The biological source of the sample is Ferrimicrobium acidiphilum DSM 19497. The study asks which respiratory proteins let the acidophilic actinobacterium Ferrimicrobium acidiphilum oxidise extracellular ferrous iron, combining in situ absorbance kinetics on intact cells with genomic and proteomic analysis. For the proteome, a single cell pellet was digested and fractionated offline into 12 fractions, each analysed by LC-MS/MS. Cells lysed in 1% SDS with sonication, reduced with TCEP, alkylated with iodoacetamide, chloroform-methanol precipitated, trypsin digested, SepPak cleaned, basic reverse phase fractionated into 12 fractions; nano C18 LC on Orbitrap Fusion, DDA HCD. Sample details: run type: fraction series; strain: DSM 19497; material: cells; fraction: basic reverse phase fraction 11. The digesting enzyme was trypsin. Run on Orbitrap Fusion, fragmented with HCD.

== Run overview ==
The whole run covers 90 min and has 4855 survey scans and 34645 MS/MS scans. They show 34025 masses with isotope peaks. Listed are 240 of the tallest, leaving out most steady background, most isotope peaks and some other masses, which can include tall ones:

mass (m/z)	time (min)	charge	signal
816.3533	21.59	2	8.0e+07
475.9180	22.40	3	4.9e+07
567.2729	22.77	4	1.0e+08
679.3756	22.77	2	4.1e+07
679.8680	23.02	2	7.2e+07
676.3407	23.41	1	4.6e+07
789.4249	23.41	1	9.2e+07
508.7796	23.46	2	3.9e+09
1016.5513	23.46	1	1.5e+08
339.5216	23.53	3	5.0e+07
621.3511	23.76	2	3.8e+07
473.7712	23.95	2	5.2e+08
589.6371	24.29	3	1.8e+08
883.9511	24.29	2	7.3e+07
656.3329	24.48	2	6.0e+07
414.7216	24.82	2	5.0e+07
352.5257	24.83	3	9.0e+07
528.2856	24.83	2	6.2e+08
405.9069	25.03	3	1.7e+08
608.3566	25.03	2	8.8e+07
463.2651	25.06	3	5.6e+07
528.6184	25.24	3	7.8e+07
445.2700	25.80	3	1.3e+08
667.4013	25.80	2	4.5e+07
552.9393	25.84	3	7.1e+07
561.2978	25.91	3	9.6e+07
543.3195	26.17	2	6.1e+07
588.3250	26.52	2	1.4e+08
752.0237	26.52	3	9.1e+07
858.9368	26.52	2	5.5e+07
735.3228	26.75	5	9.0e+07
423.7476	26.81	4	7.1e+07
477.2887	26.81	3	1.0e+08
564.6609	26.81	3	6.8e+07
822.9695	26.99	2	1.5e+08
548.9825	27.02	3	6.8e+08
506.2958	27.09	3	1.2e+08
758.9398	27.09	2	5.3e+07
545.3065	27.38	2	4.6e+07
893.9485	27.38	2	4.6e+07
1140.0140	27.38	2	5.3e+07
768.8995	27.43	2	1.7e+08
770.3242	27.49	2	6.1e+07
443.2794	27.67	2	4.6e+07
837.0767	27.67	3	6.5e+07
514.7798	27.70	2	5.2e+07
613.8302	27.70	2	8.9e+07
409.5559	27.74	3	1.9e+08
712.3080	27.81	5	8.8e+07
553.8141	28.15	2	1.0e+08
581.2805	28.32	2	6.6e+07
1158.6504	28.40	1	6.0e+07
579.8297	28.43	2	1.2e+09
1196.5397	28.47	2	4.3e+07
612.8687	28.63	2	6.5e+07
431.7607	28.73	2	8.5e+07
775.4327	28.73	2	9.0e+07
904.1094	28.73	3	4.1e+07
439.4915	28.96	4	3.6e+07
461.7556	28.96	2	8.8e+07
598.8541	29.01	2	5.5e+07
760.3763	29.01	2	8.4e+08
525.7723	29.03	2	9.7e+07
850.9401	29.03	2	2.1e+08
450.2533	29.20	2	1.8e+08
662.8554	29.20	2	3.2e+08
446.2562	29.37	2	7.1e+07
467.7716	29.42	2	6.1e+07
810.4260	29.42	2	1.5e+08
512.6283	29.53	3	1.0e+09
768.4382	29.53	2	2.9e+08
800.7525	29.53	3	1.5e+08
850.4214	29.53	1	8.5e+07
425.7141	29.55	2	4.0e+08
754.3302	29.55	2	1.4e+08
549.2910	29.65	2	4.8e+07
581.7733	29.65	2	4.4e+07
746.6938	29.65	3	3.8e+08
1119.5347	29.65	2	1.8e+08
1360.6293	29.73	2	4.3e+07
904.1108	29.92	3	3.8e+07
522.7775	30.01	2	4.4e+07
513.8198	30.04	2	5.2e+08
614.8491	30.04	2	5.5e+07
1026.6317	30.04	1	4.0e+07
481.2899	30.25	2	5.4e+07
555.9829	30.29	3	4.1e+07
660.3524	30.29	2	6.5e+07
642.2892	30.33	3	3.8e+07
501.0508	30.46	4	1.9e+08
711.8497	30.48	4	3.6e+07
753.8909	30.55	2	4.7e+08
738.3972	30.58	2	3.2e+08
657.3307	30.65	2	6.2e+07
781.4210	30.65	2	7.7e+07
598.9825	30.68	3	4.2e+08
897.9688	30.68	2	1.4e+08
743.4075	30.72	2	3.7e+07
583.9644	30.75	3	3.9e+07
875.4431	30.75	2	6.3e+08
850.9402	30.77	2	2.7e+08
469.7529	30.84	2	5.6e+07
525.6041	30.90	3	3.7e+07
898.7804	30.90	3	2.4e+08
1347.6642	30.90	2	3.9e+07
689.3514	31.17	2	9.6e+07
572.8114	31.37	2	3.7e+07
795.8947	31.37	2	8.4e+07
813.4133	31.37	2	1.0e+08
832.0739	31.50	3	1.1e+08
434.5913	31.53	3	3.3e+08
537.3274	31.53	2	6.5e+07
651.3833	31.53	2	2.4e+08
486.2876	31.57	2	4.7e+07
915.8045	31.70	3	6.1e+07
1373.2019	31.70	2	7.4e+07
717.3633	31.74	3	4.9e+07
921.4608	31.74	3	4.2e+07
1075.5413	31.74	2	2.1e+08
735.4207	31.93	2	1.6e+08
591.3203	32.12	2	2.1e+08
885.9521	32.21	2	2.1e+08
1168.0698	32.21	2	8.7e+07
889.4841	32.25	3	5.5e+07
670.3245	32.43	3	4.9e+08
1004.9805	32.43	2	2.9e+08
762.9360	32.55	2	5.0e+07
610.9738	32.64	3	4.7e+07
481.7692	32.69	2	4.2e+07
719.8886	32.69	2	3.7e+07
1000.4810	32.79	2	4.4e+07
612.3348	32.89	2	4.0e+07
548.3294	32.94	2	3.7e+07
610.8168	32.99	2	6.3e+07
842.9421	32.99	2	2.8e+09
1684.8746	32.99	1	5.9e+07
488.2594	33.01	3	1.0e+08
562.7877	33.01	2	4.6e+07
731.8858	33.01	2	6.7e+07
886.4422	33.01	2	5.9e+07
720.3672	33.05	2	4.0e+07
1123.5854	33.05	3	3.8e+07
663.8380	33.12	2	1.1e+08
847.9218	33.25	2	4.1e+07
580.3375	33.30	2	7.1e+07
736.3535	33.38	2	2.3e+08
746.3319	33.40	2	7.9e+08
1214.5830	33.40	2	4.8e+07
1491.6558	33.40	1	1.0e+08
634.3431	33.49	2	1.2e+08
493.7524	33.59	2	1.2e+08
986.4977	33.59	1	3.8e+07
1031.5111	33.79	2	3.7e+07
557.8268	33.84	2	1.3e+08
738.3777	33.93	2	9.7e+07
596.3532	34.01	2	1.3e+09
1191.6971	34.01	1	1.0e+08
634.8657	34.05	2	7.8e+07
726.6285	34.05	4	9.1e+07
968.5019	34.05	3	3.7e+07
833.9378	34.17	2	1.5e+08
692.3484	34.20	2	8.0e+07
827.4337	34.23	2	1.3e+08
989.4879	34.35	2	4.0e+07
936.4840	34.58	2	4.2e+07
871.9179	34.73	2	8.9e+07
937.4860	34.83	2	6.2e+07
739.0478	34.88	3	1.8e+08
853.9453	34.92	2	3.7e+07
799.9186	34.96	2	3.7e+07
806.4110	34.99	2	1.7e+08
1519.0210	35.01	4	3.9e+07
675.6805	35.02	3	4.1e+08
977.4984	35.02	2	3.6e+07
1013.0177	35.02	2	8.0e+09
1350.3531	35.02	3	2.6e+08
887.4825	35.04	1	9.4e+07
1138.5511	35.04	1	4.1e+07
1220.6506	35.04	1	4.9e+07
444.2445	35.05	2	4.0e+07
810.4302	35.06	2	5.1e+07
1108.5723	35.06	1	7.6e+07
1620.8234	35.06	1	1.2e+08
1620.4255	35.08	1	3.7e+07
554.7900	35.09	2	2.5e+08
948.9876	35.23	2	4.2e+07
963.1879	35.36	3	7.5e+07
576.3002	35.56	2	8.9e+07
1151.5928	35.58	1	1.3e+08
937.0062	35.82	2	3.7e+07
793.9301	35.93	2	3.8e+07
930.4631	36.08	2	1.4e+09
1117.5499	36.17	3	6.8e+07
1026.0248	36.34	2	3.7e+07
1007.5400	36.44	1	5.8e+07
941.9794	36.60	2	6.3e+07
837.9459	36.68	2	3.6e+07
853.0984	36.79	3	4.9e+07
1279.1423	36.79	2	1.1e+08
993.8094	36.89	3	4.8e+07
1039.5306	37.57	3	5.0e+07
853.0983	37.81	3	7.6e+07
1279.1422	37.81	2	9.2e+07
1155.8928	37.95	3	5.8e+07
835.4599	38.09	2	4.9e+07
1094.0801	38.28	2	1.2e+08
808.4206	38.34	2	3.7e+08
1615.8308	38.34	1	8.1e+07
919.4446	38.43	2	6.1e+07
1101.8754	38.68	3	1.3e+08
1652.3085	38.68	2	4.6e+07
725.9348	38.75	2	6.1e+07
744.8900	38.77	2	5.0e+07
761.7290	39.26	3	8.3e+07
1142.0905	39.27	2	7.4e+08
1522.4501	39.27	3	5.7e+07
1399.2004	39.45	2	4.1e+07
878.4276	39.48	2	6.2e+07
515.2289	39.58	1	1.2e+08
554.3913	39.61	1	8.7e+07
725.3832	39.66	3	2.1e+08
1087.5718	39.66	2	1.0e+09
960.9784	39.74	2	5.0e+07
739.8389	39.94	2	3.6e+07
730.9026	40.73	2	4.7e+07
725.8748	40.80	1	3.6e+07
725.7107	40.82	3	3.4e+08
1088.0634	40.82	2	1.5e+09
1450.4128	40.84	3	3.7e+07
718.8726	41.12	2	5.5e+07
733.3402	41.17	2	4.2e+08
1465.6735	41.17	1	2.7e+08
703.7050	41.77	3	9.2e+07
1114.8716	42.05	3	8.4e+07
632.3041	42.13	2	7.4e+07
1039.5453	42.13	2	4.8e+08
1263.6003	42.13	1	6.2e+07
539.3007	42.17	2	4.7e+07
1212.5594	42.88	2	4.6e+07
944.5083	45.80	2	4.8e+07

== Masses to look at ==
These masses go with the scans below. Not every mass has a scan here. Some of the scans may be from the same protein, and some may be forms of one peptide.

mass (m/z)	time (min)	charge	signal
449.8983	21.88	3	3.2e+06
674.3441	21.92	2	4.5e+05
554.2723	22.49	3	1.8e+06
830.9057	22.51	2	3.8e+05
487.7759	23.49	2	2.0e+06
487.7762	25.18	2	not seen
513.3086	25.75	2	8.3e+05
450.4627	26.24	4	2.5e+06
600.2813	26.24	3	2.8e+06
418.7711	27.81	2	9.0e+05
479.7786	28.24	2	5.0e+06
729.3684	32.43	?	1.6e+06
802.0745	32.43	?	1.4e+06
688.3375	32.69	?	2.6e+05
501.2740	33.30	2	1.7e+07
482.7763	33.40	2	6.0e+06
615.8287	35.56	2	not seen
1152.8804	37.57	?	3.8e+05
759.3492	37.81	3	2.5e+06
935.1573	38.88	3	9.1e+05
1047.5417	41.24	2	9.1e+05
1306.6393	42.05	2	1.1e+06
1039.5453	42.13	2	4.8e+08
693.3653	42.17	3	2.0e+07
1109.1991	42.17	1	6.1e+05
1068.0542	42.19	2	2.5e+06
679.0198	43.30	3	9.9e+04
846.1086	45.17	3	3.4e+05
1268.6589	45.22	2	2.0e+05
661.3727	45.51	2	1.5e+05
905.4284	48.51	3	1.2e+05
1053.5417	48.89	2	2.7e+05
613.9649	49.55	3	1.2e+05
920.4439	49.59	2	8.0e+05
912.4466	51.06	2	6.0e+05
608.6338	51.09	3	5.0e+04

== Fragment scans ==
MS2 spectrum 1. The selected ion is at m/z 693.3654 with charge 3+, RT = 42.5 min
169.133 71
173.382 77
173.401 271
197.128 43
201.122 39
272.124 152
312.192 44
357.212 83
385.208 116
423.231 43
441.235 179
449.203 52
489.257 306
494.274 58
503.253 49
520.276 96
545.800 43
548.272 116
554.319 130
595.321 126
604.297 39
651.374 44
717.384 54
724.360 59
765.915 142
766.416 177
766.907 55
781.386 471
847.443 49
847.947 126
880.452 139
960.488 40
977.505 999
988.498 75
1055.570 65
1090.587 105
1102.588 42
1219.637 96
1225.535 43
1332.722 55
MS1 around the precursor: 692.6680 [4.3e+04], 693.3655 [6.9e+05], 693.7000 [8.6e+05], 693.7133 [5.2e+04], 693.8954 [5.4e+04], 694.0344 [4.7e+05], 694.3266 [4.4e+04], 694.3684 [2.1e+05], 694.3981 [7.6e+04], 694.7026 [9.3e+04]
Call: GVDLYPTLELPVGETATFR
Probability: 99%
Protein: Cytochrome c oxidase subunit 2 (ctaC1, A0A0D8FYN9)
Ions assigned:
169.13  internal PV-CO
197.13  internal PV
272.12  b3
312.19  internal PTL
357.21  a4
385.21  b4
423.23  y3
441.24  internal PTLE
489.26  y9(2+)
494.27  y4
520.28  a5
545.80  y10(2+)
548.27  b5
554.32  internal PTLEL
595.32  y5
651.37  internal PTLELP
717.38  y13(2+)
724.36  y6
765.92  y14(2+)
766.42  y14(2+) isotope
781.39  y7
847.44  y15(2+)
880.45  y8
960.49  y9-NH3
977.51  y9
988.50  b9
1090.59  y10
1219.64  y11
1332.72  y12

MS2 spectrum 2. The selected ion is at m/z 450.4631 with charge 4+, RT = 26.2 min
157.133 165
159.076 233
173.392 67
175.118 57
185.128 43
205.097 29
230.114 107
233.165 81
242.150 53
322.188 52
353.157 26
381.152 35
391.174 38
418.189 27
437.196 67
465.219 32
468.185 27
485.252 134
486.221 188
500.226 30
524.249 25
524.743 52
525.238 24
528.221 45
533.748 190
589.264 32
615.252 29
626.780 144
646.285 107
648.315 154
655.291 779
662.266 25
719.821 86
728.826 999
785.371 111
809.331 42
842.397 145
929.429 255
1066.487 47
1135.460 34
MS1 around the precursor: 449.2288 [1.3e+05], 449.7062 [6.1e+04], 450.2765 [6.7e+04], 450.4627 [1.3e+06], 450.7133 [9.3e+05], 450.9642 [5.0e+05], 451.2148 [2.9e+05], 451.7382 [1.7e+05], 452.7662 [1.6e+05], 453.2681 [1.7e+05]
Call: TGAIFGGEHSGHYYFR
Probability: 99%
Protein: Phosphomannomutase/phosphoglucomutase (algC, A0A0D8FVV0)
Ions assigned:
157.13  internal AI-CO
159.08  b2
175.12  y1
185.13  internal AI
205.10  internal FG
230.11  b3
242.15  internal GAI
322.19  y2
381.15  internal GGEH
418.19  y10(3+)
437.20  y11(3+)
465.22  y7(2+)
485.25  y3
486.22  y12(3+)
524.74  y8-H2O(2+)
525.24  y8-NH3(2+)
533.75  y8(2+)
589.26  y9-H2O(2+)
626.78  y10(2+)
646.29  y11-H2O(2+)
648.32  y4
655.29  y11(2+)
719.82  y12-H2O(2+)
728.83  y12(2+)
785.37  y5
842.40  y6
929.43  y7
1066.49  y8

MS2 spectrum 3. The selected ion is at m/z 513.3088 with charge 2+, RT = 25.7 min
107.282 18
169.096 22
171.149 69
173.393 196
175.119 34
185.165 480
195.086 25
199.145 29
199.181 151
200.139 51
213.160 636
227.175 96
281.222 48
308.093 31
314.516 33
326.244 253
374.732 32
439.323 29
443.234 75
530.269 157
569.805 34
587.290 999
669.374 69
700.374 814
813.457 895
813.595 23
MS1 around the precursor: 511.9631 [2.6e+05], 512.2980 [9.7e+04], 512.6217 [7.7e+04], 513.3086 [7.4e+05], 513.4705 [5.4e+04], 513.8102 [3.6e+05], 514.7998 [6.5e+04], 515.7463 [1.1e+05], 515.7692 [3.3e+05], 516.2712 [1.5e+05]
Call: LVAPAGVGVSR
Probability: 60%
Protein: Recombination protein RecR (recR, A0A0D8FTF8), if the peptide is right
Ions assigned:
175.12  y1
185.17  a2
213.16  b2
813.46  y9

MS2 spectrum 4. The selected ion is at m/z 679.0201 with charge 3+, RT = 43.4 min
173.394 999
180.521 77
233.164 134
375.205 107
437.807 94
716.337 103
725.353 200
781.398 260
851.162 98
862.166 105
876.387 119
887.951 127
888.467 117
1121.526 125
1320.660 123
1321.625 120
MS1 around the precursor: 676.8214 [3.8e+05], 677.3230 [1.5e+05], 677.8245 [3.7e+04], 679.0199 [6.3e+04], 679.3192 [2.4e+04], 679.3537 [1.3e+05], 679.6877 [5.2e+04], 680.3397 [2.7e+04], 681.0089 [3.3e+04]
Call: FLNVIQTVLMNTHSDFR
Probability: 90%
Protein: Abortive infection protein-like C-terminal domain-containing protein (FEAC_28650, A0A0D8FT14)
Ions assigned:
233.16  a2
375.21  b3
716.34  y12-NH3(2+)
781.40  y13(2+)
876.39  y7
887.95  y15(2+)
1320.66  y11

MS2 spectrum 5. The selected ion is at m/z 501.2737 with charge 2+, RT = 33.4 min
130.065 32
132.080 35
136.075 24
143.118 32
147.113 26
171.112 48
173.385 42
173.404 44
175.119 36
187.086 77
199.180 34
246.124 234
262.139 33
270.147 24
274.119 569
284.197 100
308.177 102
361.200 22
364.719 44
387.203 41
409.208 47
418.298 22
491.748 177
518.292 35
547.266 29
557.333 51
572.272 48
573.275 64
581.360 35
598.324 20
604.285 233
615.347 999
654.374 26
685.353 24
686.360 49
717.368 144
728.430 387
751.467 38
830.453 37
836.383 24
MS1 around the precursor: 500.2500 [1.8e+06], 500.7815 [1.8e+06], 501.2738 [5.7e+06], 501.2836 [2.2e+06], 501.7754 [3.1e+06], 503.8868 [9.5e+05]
Call: SWLPTLER
Probability: 95%
Protein: Sodium/hydrogen exchanger family protein (FEAC_11290, A0A0D8FVQ1)
Ions assigned:
175.12  y1
246.12  a2
274.12  b2
308.18  y5(2+)
364.72  y6(2+)
387.20  b3
518.29  y4
598.32  y5-NH3
615.35  y5
728.43  y6

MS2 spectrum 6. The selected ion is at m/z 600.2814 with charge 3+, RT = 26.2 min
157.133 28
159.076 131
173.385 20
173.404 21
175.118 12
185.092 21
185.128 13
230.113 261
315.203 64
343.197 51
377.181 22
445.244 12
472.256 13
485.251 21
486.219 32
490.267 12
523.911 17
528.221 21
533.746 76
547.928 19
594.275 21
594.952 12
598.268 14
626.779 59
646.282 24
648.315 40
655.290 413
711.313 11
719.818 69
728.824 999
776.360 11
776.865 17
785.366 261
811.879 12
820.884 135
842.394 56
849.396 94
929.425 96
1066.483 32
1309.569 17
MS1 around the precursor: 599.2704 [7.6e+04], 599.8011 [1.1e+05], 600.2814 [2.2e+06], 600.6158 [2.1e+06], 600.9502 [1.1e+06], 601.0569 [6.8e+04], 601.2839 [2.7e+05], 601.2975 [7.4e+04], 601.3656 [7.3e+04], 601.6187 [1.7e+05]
Same neutral mass as scan 2, at another charge and at about the same time. The peaks in common include that scan's y5, y6, y7, y8, y8(2+), y10(2+), y11(2+) and y12(2+).
Call: TGAIFGGEHSGHYYFR
Probability: 99%
Protein: Phosphomannomutase/phosphoglucomutase (algC, A0A0D8FVV0)
Ions assigned:
157.13  internal AI-CO
159.08  b2
175.12  y1
185.13  internal AI
230.11  b3
315.20  a4
343.20  b4
472.26  b5-H2O
485.25  y3
490.27  b5
523.91  y13(3+)
533.75  y8(2+)
594.28  prec-H2O(3+)
598.27  y9(2+)
626.78  y10(2+)
646.28  y11-H2O(2+)
648.32  y4
655.29  y11(2+)
719.82  y12-H2O(2+)
728.82  y12(2+)
776.36  y13-H2O(2+)
776.87  y13-H2O(2+) isotope
785.37  y5
811.88  y14-H2O(2+)
820.88  y14(2+)
842.39  y6
849.40  y15(2+)
929.43  y7
1066.48  y8
1309.57  y11

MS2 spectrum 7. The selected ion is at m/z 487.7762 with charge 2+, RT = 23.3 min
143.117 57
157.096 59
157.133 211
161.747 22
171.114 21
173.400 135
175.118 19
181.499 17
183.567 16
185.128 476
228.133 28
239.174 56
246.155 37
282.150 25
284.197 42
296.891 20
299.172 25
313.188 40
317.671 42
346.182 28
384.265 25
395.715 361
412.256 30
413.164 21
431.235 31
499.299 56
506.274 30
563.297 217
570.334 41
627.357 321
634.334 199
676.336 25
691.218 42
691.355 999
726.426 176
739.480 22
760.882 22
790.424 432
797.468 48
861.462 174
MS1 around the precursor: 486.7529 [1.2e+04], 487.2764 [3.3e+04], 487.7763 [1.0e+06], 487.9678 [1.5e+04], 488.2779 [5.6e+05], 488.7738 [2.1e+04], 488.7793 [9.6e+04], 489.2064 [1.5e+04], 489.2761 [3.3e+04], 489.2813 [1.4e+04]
Call: LAVGAGM(ox)LAR
Probability: 99%
Protein: Sodium/hydrogen exchanger family protein (FEAC_11290, A0A0D8FVQ1)
Ions assigned:
143.12  internal AV-CO
157.10  internal VG
157.13  a2
171.11  internal AV
175.12  y1
185.13  b2
228.13  internal AVG
246.16  y2
282.15  y5(2+)
284.20  b3
299.17  internal AVGA
317.67  y6(2+)
346.18  y7(2+)
395.72  y8(2+)
412.26  b5
431.24  y9(2+)
499.30  y5-CH4SO
506.27  y4
563.30  y5
570.33  y6-CH4SO
627.36  y7-CH4SO
634.33  y6
691.36  y7
726.43  y8-CH4SO
790.42  y8
797.47  y9-CH4SO
861.46  y9

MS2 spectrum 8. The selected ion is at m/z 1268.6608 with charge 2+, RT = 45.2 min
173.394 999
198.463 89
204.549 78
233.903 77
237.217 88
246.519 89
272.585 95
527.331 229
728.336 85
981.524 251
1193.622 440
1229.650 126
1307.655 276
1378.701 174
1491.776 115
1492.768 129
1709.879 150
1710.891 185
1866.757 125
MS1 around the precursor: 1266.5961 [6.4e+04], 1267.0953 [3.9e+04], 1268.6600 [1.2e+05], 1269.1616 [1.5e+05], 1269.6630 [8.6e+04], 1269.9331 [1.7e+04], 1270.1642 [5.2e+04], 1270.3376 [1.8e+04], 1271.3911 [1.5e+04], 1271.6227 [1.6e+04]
Call: LM(ox)AADPIVFALANPDPEIDPALAR
Probability: 90%
Protein: NAD-dependent malic enzyme (FEAC_08740, A0A0D8FVY8)
Ions assigned:
527.33  y5
981.52  y9
1193.62  y11
1229.65  b12
1307.66  y12
1378.70  y13
1491.78  y14
1492.77  y14 isotope
1709.88  y16
1710.89  y16 isotope

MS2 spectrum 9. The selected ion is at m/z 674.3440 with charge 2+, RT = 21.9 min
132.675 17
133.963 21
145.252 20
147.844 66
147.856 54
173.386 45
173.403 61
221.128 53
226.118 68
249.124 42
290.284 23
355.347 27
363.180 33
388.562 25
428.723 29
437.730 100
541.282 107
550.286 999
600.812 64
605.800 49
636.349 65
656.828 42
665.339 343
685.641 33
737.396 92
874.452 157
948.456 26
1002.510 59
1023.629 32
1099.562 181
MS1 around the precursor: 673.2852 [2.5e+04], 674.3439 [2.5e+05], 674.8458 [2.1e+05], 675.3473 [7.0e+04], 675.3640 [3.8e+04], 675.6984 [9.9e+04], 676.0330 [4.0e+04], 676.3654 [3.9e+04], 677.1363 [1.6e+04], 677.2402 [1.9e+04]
Call: FTPQHTASFVGR
Probability: 99%
Protein: Cytochrome c oxidase subunit 2 (ctaC1, A0A0D8FYN9)
Ions assigned:
221.13  a2
226.12  internal PQ
249.12  b2
363.18  internal PQH
428.72  y8-H2O(2+)
437.73  y8(2+)
541.28  y10-H2O(2+)
550.29  y10(2+)
600.81  y11(2+)
636.35  y6
665.34  prec-H2O(2+)
737.40  y7
874.45  y8
1002.51  y9
1099.56  y10

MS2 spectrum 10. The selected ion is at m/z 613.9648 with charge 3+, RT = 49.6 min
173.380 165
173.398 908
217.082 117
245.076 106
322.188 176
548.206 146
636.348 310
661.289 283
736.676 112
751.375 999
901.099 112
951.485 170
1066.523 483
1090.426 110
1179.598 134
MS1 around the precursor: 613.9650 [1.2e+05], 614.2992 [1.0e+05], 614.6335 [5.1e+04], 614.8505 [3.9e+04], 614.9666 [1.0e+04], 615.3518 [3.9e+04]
Call: DEVGM(ox)IIDSLDSNIFR
Probability: 99%
Protein: Uncharacterized protein (FEAC_28590, A0A0D8FT40)
Ions assigned:
217.08  a2
245.08  b2
322.19  y2
548.21  b5
636.35  y5
661.29  b6
751.38  y6
951.49  y8
1066.52  y9
1179.60  y10

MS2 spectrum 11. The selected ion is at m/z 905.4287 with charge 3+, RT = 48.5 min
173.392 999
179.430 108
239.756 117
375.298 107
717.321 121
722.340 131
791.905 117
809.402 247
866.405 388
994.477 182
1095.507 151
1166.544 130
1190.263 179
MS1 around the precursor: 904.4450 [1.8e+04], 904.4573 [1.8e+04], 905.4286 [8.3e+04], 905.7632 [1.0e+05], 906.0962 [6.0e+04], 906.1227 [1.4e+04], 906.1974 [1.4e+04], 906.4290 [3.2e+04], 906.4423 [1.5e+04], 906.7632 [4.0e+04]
Call: ADSGMIAALTVLEEM(ox)ATQGSSLSEMR
Probability: 55%
Protein: Phosphomannomutase/phosphoglucomutase (algC, A0A0D8FVV0), if the peptide is right
Ions assigned:
717.32  b8
722.34  y6
866.41  y8
1095.51  y10
1166.54  y11

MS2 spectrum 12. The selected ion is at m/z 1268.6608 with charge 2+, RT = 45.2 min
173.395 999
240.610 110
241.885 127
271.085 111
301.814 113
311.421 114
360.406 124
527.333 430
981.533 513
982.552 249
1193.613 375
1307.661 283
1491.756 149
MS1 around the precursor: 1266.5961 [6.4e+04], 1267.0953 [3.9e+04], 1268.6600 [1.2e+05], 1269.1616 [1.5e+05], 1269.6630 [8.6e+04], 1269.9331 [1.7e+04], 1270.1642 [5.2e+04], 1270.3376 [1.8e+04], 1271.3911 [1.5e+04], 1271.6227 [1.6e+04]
Same precursor as scan 8 and at about the same time. Shared peaks include scan 8's y5, y9, y11, y12 and y14.
Call: LM(ox)AADPIVFALANPDPEIDPALAR
Probability: 60%
Protein: NAD-dependent malic enzyme (FEAC_08740, A0A0D8FVY8), if the peptide is right
Ions assigned:
527.33  y5
981.53  y9
1193.61  y11
1307.66  y12
1491.76  y14

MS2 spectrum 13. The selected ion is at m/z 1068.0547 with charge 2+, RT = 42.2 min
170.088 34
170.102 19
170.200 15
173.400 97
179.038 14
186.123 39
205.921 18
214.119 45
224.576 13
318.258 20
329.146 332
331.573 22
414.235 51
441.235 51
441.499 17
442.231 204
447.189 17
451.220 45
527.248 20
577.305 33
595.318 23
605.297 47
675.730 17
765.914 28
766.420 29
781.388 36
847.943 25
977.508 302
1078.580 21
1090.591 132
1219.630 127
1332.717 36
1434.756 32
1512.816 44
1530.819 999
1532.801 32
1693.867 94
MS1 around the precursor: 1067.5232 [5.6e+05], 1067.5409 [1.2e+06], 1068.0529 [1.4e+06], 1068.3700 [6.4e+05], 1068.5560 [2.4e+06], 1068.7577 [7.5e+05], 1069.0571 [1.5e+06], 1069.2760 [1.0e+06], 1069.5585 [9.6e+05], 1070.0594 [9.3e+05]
Compared with scan 1, this peptide measures about 57.02 Da heavier. Shared peaks include that scan's y5, y7, y9, y10, y11, y12 and y14(2+). Shifted by that mass: that scan's b3 to 329.15, b4 to 442.23, b5 to 605.30.
Call: (cam)-GVDLYPTLELPVGETATFR
Probability: 70%
Protein: Cytochrome c oxidase subunit 2 (ctaC1, A0A0D8FYN9), if the peptide is right
Ions assigned:
186.12  a2
214.12  b2
329.15  b3
414.24  a4
441.24  internal PTLE
442.23  b4
577.31  y5-H2O
595.32  y5
605.30  b5
765.91  y14(2+)
766.42  y14(2+) isotope
781.39  y7
977.51  y9
1090.59  y10
1219.63  y11
1332.72  y12
1512.82  y14-H2O
1530.82  y14

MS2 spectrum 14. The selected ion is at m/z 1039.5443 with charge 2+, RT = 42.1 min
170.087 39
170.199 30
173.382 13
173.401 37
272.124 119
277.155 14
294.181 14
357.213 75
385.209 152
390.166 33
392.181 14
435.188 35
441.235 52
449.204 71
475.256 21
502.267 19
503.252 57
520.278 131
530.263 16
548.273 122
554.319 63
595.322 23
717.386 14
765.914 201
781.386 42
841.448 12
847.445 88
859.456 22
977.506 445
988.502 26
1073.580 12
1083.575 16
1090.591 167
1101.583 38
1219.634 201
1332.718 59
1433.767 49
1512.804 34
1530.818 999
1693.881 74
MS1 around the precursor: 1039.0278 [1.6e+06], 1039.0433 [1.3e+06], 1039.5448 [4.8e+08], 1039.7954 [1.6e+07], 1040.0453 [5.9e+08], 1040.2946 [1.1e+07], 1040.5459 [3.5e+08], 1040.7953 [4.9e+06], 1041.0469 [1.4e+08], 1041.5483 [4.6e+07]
The same neutral mass as scan 1, at another charge and at about the same time. The peaks in common include scan 1's y7, y9, y10, y11, y12, y13(2+), y14(2+) and y15(2+).
Call: GVDLYPTLELPVGETATFR
Probability: 99%
Protein: Cytochrome c oxidase subunit 2 (ctaC1, A0A0D8FYN9)
Ions assigned:
272.12  b3
277.16  internal LY
357.21  a4
385.21  b4
392.18  internal DLY
441.24  internal PTLE
475.26  internal LYPT
520.28  a5
530.26  b5-H2O
548.27  b5
554.32  internal PTLEL
595.32  y5
717.39  y13(2+)
765.91  y14(2+)
781.39  y7
841.45  b8-H2O
847.45  y15(2+)
859.46  b8
977.51  y9
988.50  b9
1083.58  b10-H2O
1090.59  y10
1101.58  b10
1219.63  y11
1332.72  y12
1433.77  y13
1512.80  y14-H2O
1530.82  y14
1693.88  y15

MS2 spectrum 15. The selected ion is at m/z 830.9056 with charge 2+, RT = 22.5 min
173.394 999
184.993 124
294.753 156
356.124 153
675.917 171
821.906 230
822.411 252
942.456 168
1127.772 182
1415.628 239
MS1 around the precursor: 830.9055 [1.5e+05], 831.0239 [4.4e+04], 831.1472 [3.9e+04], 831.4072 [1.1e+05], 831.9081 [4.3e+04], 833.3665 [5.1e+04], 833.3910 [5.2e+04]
Call: ELREELGDTDQEVK
Probability: 60%
Protein: PAC2 family protein (FEAC_07250, A0A0D8FWE7), if the peptide is right
Ions assigned:
821.91  prec-H2O(2+)
822.41  prec-H2O(2+) isotope
942.46  b8
1415.63  b12

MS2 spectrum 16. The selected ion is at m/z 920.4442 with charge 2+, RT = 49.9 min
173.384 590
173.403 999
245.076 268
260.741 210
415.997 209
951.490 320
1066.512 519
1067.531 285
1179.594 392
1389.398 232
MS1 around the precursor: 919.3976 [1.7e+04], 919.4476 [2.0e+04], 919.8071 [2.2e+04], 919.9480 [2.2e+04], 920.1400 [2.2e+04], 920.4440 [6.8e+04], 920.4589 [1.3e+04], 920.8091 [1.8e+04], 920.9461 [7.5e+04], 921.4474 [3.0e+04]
The same neutral mass as scan 10, at another charge and at about the same time. Recurring here: scan 10's b2, y8, y9 and y10.
Call: DEVGM(ox)IIDSLDSNIFR
Probability: 90%
Protein: Uncharacterized protein (FEAC_28590, A0A0D8FT40)
Ions assigned:
245.08  b2
951.49  y8
1066.51  y9
1179.59  y10

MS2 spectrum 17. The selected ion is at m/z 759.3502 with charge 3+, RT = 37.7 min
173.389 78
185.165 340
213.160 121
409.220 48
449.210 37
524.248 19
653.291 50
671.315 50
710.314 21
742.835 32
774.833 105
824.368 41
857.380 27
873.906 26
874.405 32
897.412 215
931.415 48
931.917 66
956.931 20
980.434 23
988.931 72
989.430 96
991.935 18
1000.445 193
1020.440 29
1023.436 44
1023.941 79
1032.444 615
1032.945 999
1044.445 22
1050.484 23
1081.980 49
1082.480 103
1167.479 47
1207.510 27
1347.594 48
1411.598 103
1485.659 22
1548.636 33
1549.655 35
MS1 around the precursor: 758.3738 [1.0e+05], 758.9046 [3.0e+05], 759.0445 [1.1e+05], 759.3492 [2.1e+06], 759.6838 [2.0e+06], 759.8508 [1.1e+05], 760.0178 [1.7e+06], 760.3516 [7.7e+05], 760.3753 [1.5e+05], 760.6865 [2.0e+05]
Call: LVSN(deam)DVVHGFYM(ox)PEFDFSR
Probability: 98%
Protein: Cytochrome c oxidase subunit 2 (ctaC1, A0A0D8FYN9)
Ions assigned:
185.17  a2
213.16  b2
409.22  y3
449.21  y7(2+)
524.25  y4
671.32  y5
742.84  y12-CH4SO(2+)
774.83  y12(2+)
824.37  y13(2+)
873.91  y14(2+)
874.41  y14(2+) isotope
897.41  y7
931.42  y15(2+)
931.92  y15(2+) isotope
956.93  y16-CH4SO(2+)
988.93  y16(2+)
989.43  y16(2+) isotope
1000.45  y17-CH4SO(2+)
1023.44  y17-H2O(2+)
1023.94  y17-NH3(2+)
1032.44  y17(2+)
1032.95  y17(2+) isotope
1044.45  y8
1081.98  y18(2+)
1082.48  y18(2+) isotope
1207.51  y9
1347.59  y11-CH4SO
1411.60  y11

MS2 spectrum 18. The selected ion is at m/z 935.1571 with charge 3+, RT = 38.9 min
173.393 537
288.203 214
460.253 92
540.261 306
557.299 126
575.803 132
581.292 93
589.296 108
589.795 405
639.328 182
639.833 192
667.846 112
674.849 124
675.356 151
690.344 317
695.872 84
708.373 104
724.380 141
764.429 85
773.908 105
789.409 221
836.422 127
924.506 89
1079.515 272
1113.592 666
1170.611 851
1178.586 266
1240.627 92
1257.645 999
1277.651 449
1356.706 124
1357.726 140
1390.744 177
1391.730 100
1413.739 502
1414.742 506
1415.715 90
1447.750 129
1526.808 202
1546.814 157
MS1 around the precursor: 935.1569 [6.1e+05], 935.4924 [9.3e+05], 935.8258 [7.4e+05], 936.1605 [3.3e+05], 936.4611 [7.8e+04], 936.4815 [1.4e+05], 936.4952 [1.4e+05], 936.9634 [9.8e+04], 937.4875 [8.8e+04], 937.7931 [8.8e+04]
Call: GDLHTALQGADVVIGVSGPNLVTEGDLR
Probability: 99%
Protein: NAD-dependent malic enzyme (FEAC_08740, A0A0D8FVY8)
Ions assigned:
288.20  y2
460.25  y4
540.26  b11(2+)
557.30  y10(2+)
589.30  y5
589.80  b12(2+)
639.33  b13(2+)
639.83  b13(2+) isotope
690.34  y6
695.87  b14(2+)
708.37  b7
724.38  b15(2+)
773.91  b16(2+)
789.41  y7
836.42  b8
1079.52  b11
1113.59  y10
1170.61  y11
1178.59  b12
1240.63  y12-NH3
1257.65  y12
1277.65  b13
1356.71  y13
1390.74  b14
1413.74  y14
1414.74  y14 isotope
1447.75  b15
1526.81  y15
1546.81  b16

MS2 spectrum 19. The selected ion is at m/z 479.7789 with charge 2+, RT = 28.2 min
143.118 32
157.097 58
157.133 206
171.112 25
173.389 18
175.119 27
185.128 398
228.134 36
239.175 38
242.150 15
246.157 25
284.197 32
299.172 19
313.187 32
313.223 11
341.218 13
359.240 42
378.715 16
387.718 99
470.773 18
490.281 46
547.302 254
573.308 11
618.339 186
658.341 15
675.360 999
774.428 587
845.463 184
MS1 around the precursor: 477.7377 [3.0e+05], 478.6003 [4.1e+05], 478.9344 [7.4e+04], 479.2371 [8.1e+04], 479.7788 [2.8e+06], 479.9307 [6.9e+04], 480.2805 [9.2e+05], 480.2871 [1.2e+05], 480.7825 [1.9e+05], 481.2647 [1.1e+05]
Against scan 7, the neutral mass is about 15.99 Da lighter. The peaks in common include that scan's b2, b3, y1 and y2. Moved by the same mass: scan 7's y4 to 490.28, y5 to 547.30, y6 to 618.34, y7 to 675.36, y8 to 774.43.
Call: LAVGAGMLAR
Probability: 99%
Protein: Sodium/hydrogen exchanger family protein (FEAC_11290, A0A0D8FVQ1)
Ions assigned:
143.12  internal AV-CO
157.10  internal VG
157.13  a2
171.11  internal AV
175.12  y1
185.13  b2
228.13  internal AVG
246.16  y2
284.20  b3
299.17  internal AVGA
313.22  a4
341.22  b4
359.24  y3
387.72  y8(2+)
470.77  prec-H2O(2+)
490.28  y4
547.30  y5
618.34  y6
675.36  y7
774.43  y8
845.46  y9

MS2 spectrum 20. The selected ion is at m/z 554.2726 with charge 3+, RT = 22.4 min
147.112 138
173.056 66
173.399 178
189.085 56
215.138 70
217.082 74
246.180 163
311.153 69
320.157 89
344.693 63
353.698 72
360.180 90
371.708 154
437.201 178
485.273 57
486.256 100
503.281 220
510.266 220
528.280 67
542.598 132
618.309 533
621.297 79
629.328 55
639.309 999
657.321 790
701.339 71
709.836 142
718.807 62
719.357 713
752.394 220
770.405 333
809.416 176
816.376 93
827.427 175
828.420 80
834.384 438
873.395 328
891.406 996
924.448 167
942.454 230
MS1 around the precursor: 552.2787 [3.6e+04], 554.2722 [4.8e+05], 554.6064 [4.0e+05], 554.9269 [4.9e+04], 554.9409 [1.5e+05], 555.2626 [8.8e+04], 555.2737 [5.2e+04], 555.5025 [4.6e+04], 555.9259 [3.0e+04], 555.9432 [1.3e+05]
Call: ELREELGDTDQEVK
Probability: 99%
Protein: PAC2 family protein (FEAC_07250, A0A0D8FWE7)
Ions assigned:
147.11  y1
173.06  internal GD
189.09  internal DT-CO
215.14  a2
217.08  internal DT
246.18  y2
320.16  b5-H2O(2+)
360.18  y6(2+)
437.20  y8-H2O(2+)
485.27  y4-H2O
486.26  y4-NH3
503.28  y4
510.27  b4-H2O
528.28  b4
618.31  y5
629.33  a5
639.31  b5-H2O
657.32  b5
701.34  y6-H2O
709.84  y12(2+)
719.36  y6
752.39  b6-H2O
770.41  b6
809.42  b7-H2O
816.38  y7-H2O
827.43  b7
834.38  y7
873.40  y8-H2O
891.41  y8
924.45  b8-H2O
942.45  b8

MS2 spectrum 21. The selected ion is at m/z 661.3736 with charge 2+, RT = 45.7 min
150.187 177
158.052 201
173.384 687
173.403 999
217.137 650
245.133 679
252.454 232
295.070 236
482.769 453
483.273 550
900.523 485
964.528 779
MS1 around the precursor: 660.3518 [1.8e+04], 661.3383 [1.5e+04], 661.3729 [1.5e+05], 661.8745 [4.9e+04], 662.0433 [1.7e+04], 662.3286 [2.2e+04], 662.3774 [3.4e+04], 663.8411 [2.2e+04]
Call: MLLPALM(ox)TLFR
Probability: 60%
Protein: Glucose-6-phosphate 1-dehydrogenase (zwf1, A0A0D8FXE6), if the peptide is right
Ions assigned:
217.14  a2
245.13  b2
482.77  y8(2+)
483.27  y8(2+) isotope
964.53  y8

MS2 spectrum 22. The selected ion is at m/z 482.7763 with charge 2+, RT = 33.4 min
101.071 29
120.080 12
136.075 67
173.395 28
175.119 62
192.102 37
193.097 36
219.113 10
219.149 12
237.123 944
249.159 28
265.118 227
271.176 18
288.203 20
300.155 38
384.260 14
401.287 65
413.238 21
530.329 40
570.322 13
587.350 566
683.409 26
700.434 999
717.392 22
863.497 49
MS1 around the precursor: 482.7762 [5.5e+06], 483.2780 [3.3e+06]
Call: TYLGELLR
Probability: 99%
Protein: histidine kinase (pdtaS, A0A0D8FSW1)
Ions assigned:
136.08  immonium Y
175.12  y1
237.12  a2
265.12  b2
271.18  y2-NH3
288.20  y2
300.16  internal LGE
384.26  y3-NH3
401.29  y3
413.24  internal LGEL
530.33  y4
570.32  y5-NH3
587.35  y5
683.41  y6-NH3
700.43  y6
863.50  y7

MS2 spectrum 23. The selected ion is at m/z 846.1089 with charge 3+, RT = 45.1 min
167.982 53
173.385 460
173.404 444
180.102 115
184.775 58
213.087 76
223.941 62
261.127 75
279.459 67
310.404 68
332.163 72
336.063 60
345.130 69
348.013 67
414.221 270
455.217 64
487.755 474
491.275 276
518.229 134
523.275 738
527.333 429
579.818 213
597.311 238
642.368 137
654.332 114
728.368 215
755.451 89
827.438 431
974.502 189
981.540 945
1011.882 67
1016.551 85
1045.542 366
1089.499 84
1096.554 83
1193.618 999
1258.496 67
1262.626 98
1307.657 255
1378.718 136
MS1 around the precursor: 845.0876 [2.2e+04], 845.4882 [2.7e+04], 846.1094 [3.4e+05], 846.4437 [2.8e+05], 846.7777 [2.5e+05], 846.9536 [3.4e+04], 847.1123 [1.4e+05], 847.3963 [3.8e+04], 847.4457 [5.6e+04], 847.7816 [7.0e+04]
Same neutral mass as scan 8, in a different charge state and at about the same time. Shared peaks include that scan's y5, y9, y11, y12 and y13.
Call: LM(ox)AADPIVFALANPDPEIDPALAR
Probability: 99%
Protein: NAD-dependent malic enzyme (FEAC_08740, A0A0D8FVY8)
Ions assigned:
213.09  internal DP
261.13  b2
332.16  b3
455.22  internal DPEI
491.28  y9(2+)
518.23  b5
527.33  y5
597.31  y11(2+)
642.37  y6
654.33  y12(2+)
728.37  b7
755.45  y7
827.44  b8
974.50  b9
981.54  y9
1045.54  b10
1096.55  y10
1193.62  y11
1307.66  y12
1378.72  y13

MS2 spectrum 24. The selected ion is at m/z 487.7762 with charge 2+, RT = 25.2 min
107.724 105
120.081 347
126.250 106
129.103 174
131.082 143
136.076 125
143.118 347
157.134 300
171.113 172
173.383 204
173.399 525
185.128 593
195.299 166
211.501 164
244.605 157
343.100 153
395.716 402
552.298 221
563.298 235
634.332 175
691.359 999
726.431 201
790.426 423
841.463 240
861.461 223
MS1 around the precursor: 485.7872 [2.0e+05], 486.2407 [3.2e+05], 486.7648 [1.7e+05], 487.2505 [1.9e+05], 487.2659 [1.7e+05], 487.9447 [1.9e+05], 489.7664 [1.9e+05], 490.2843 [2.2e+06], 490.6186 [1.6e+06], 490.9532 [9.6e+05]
Same precursor as scan 7, but 2 min later. Shared peaks include that scan's b2, y5, y6, y7, y8, y8(2+) and y9.
Call: LAVGAGM(ox)LAR
Probability: 99%
Protein: Sodium/hydrogen exchanger family protein (FEAC_11290, A0A0D8FVQ1)
Ions assigned:
143.12  internal AV-CO
157.13  a2
171.11  internal AV
185.13  b2
395.72  y8(2+)
563.30  y5
634.33  y6
691.36  y7
726.43  y8-CH4SO
790.43  y8
861.46  y9

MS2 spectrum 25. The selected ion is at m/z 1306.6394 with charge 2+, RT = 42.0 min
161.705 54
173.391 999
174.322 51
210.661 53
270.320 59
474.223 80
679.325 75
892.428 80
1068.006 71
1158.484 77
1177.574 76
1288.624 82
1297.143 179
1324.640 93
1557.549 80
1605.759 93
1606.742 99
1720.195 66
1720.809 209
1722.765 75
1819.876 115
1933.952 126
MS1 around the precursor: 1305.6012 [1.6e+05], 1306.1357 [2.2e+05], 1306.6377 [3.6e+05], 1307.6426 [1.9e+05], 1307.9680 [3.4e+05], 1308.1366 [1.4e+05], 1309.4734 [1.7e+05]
Call: EYVSSLLVDSGHFDEAQIEAFVR at M+1
Probability: 90%
Protein: Glucose-6-phosphate 1-dehydrogenase (zwf1, A0A0D8FXE6)
Ions assigned:
679.33  b6
1177.57  y10
1297.14  prec-H2O(2+)
1324.64  y11
1605.76  y14
1720.81  y15
1819.88  y16

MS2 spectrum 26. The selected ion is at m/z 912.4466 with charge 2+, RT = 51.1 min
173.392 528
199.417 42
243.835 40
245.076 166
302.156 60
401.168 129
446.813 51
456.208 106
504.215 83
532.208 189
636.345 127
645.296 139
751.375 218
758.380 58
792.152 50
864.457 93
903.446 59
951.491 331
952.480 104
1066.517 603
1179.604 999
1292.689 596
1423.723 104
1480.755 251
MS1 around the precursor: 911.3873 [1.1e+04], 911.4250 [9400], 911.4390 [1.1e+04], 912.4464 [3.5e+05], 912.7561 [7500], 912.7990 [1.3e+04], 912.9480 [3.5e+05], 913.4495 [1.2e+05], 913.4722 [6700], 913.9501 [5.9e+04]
Against scan 10, this peptide measures about 15.99 Da lighter. The peaks in common include that scan's b2, y5, y6, y8, y9 and y10. Shifted by that mass: that scan's b5 to 532.21, b6 to 645.30.
Call: DEVGMIIDSLDSNIFR
Probability: 99%
Protein: Uncharacterized protein (FEAC_28590, A0A0D8FT40)
Ions assigned:
245.08  b2
302.16  internal GMI
401.17  b4
504.22  a5
532.21  b5
636.35  y5
645.30  b6
751.38  y6
758.38  b7
864.46  y7
903.45  prec-H2O(2+)
951.49  y8
1066.52  y9
1179.60  y10
1292.69  y11
1423.72  y12
1480.76  y13

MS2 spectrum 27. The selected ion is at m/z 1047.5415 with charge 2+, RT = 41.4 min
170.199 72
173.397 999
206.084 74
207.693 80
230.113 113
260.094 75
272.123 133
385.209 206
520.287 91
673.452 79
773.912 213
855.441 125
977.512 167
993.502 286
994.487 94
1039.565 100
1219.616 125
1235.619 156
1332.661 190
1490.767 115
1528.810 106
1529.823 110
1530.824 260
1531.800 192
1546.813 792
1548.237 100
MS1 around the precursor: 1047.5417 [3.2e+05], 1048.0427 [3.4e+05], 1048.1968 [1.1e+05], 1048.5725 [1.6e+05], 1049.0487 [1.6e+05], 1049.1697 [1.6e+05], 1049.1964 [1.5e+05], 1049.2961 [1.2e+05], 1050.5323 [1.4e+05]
Call: GVDLYPTLELP(ox)VGETATFR
Probability: 25%
Alternatives: GVDLYP(ox)TLELPVGETATFR (10%)
Protein: Cytochrome c oxidase subunit 2 (ctaC1, A0A0D8FYN9), if the peptide is right
Ions assigned, taking the likeliest candidate:
272.12  b3
385.21  b4
773.91  y14(2+)
855.44  y15(2+)
993.50  y9
1235.62  y11
1528.81  y14-H2O
1529.82  y14-H2O isotope
1546.81  y14

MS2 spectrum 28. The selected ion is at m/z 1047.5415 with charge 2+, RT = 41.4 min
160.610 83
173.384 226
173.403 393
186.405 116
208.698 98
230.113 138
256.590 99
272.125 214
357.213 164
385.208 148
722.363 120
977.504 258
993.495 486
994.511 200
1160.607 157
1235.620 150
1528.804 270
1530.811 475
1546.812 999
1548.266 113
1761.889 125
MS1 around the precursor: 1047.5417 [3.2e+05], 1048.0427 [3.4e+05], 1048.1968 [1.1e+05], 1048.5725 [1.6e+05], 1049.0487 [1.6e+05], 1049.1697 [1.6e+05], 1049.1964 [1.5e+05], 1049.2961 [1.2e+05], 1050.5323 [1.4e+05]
Call: GVDLYPTLELP(ox)VGETATFR
Probability: 35%
Protein: Cytochrome c oxidase subunit 2 (ctaC1, A0A0D8FYN9), if the peptide is right
Ions assigned:
272.13  b3
357.21  a4
385.21  b4
993.50  y9
1235.62  y11
1528.80  y14-H2O
1546.81  y14

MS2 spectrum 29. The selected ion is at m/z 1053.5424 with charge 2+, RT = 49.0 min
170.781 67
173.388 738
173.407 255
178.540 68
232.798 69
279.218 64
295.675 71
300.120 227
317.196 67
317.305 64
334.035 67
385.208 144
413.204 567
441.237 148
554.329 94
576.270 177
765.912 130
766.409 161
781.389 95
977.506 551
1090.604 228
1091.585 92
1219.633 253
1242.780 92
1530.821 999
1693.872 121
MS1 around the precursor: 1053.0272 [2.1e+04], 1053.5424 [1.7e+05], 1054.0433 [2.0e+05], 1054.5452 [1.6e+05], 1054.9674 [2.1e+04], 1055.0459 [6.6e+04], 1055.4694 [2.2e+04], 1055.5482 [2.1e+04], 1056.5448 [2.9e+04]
Call: (fo)-GVDLYPTLELPVGETATFR
Probability: 40%
Protein: Cytochrome c oxidase subunit 2 (ctaC1, A0A0D8FYN9), if the peptide is right
Ions assigned:
300.12  b3
385.21  a4
413.20  b4
441.24  internal PTLE
576.27  b5
765.91  y14(2+)
766.41  y14(2+) isotope
781.39  y7
977.51  y9
1219.63  y11
1530.82  y14
1693.87  y15

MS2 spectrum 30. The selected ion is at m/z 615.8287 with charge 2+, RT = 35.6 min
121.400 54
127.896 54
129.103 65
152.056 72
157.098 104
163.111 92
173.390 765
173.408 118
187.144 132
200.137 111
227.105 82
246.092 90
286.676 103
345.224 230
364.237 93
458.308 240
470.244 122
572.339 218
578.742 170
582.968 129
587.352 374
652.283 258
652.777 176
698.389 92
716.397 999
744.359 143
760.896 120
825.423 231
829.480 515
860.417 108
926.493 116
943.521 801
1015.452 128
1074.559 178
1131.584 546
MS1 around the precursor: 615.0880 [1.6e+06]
Call: VGMNLEELGLR
Probability: 99%
Protein: histidine kinase (pdtaS, A0A0D8FSW1)
Ions assigned:
129.10  a2
157.10  b2
246.09  internal MN
345.22  y3
458.31  y4
587.35  y5
698.39  y6-H2O
716.40  y6
829.48  y7
926.49  y8-NH3
943.52  y8
1074.56  y9
1131.58  y10

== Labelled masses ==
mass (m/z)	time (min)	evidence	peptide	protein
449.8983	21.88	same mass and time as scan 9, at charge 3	FTPQHTASFVGR	ctaC1
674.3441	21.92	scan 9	FTPQHTASFVGR	ctaC1
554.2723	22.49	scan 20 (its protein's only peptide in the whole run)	ELREELGDTDQEVK	PAC2 family protein (A0A0D8FWE7) (rests on one peptide)
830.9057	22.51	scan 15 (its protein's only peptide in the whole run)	ELREELGDTDQEVK (uncertain)	PAC2 family protein (A0A0D8FWE7), if the peptide is right (rests on one peptide)
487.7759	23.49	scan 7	LAVGAGM(ox)LAR	Sodium/hydrogen exchanger family protein (A0A0D8FVQ1)
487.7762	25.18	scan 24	LAVGAGM(ox)LAR	Sodium/hydrogen exchanger family protein (A0A0D8FVQ1)
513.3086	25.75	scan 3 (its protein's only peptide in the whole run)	LVAPAGVGVSR (uncertain)	recR, if the peptide is right (rests on one peptide)
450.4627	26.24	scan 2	TGAIFGGEHSGHYYFR	algC
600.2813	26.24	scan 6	TGAIFGGEHSGHYYFR	algC
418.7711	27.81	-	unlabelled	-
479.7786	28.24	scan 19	LAVGAGMLAR	Sodium/hydrogen exchanger family protein (A0A0D8FVQ1)
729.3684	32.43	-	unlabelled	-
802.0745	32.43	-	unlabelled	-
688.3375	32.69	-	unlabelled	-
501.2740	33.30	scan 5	SWLPTLER	Sodium/hydrogen exchanger family protein (A0A0D8FVQ1)
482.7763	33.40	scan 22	TYLGELLR	pdtaS
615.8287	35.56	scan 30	VGMNLEELGLR	pdtaS
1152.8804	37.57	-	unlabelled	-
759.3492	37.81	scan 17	LVSN(deam)DVVHGFYM(ox)PEFDFSR	ctaC1
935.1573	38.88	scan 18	GDLHTALQGADVVIGVSGPNLVTEGDLR	NAD-dependent malic enzyme (A0A0D8FVY8)
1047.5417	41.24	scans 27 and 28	GVDLYPTLELP(ox)VGETATFR (only a guess)	ctaC1, if the peptide is right
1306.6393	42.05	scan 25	EYVSSLLVDSGHFDEAQIEAFVR at M+1	zwf1
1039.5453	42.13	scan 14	GVDLYPTLELPVGETATFR	ctaC1
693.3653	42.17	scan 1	GVDLYPTLELPVGETATFR	ctaC1
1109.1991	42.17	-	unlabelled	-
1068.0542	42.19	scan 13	(cam)-GVDLYPTLELPVGETATFR (uncertain)	ctaC1, if the peptide is right
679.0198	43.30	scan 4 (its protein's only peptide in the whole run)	FLNVIQTVLMNTHSDFR	Abortive infection protein-like C-terminal domain-containing protein (A0A0D8FT14) (rests on one peptide)
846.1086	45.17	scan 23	LM(ox)AADPIVFALANPDPEIDPALAR	NAD-dependent malic enzyme (A0A0D8FVY8)
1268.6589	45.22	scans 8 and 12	LM(ox)AADPIVFALANPDPEIDPALAR	NAD-dependent malic enzyme (A0A0D8FVY8)
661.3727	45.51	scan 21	MLLPALM(ox)TLFR (uncertain)	zwf1, if the peptide is right
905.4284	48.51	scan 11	ADSGMIAALTVLEEM(ox)ATQGSSLSEMR (uncertain)	algC, if the peptide is right
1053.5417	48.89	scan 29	(fo)-GVDLYPTLELPVGETATFR (only a guess)	ctaC1, if the peptide is right
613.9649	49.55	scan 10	DEVGM(ox)IIDSLDSNIFR	Uncharacterized protein (A0A0D8FT40)
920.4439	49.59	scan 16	DEVGM(ox)IIDSLDSNIFR	Uncharacterized protein (A0A0D8FT40)
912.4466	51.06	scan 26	DEVGMIIDSLDSNIFR	Uncharacterized protein (A0A0D8FT40)
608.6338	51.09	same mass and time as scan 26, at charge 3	DEVGMIIDSLDSNIFR	Uncharacterized protein (A0A0D8FT40)

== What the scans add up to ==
- Scans 1, 9, 14 and 17: 3 peptides of Cytochrome c oxidase subunit 2 (ctaC1, A0A0D8FYN9). These scans cover residues 164-201 and 213-224 of its 258 residues. Scans 13, 27, 28 and 29 may belong here too.
- Scans 5, 7, 19 and 24: 2 peptides of Sodium/hydrogen exchanger family protein (FEAC_11290, A0A0D8FVQ1). These scans cover residues 236-243 and 297-306 of its 353 residues.
- Scans 8, 18 and 23: 2 peptides of NAD-dependent malic enzyme (FEAC_08740, A0A0D8FVY8). These scans cover residues 321-372 of its 460 residues. Scan 12 may belong here too.
- Scans 22 and 30: 2 peptides of histidine kinase (pdtaS, A0A0D8FSW1). These scans cover residues 15-22 and 205-215 of its 482 residues.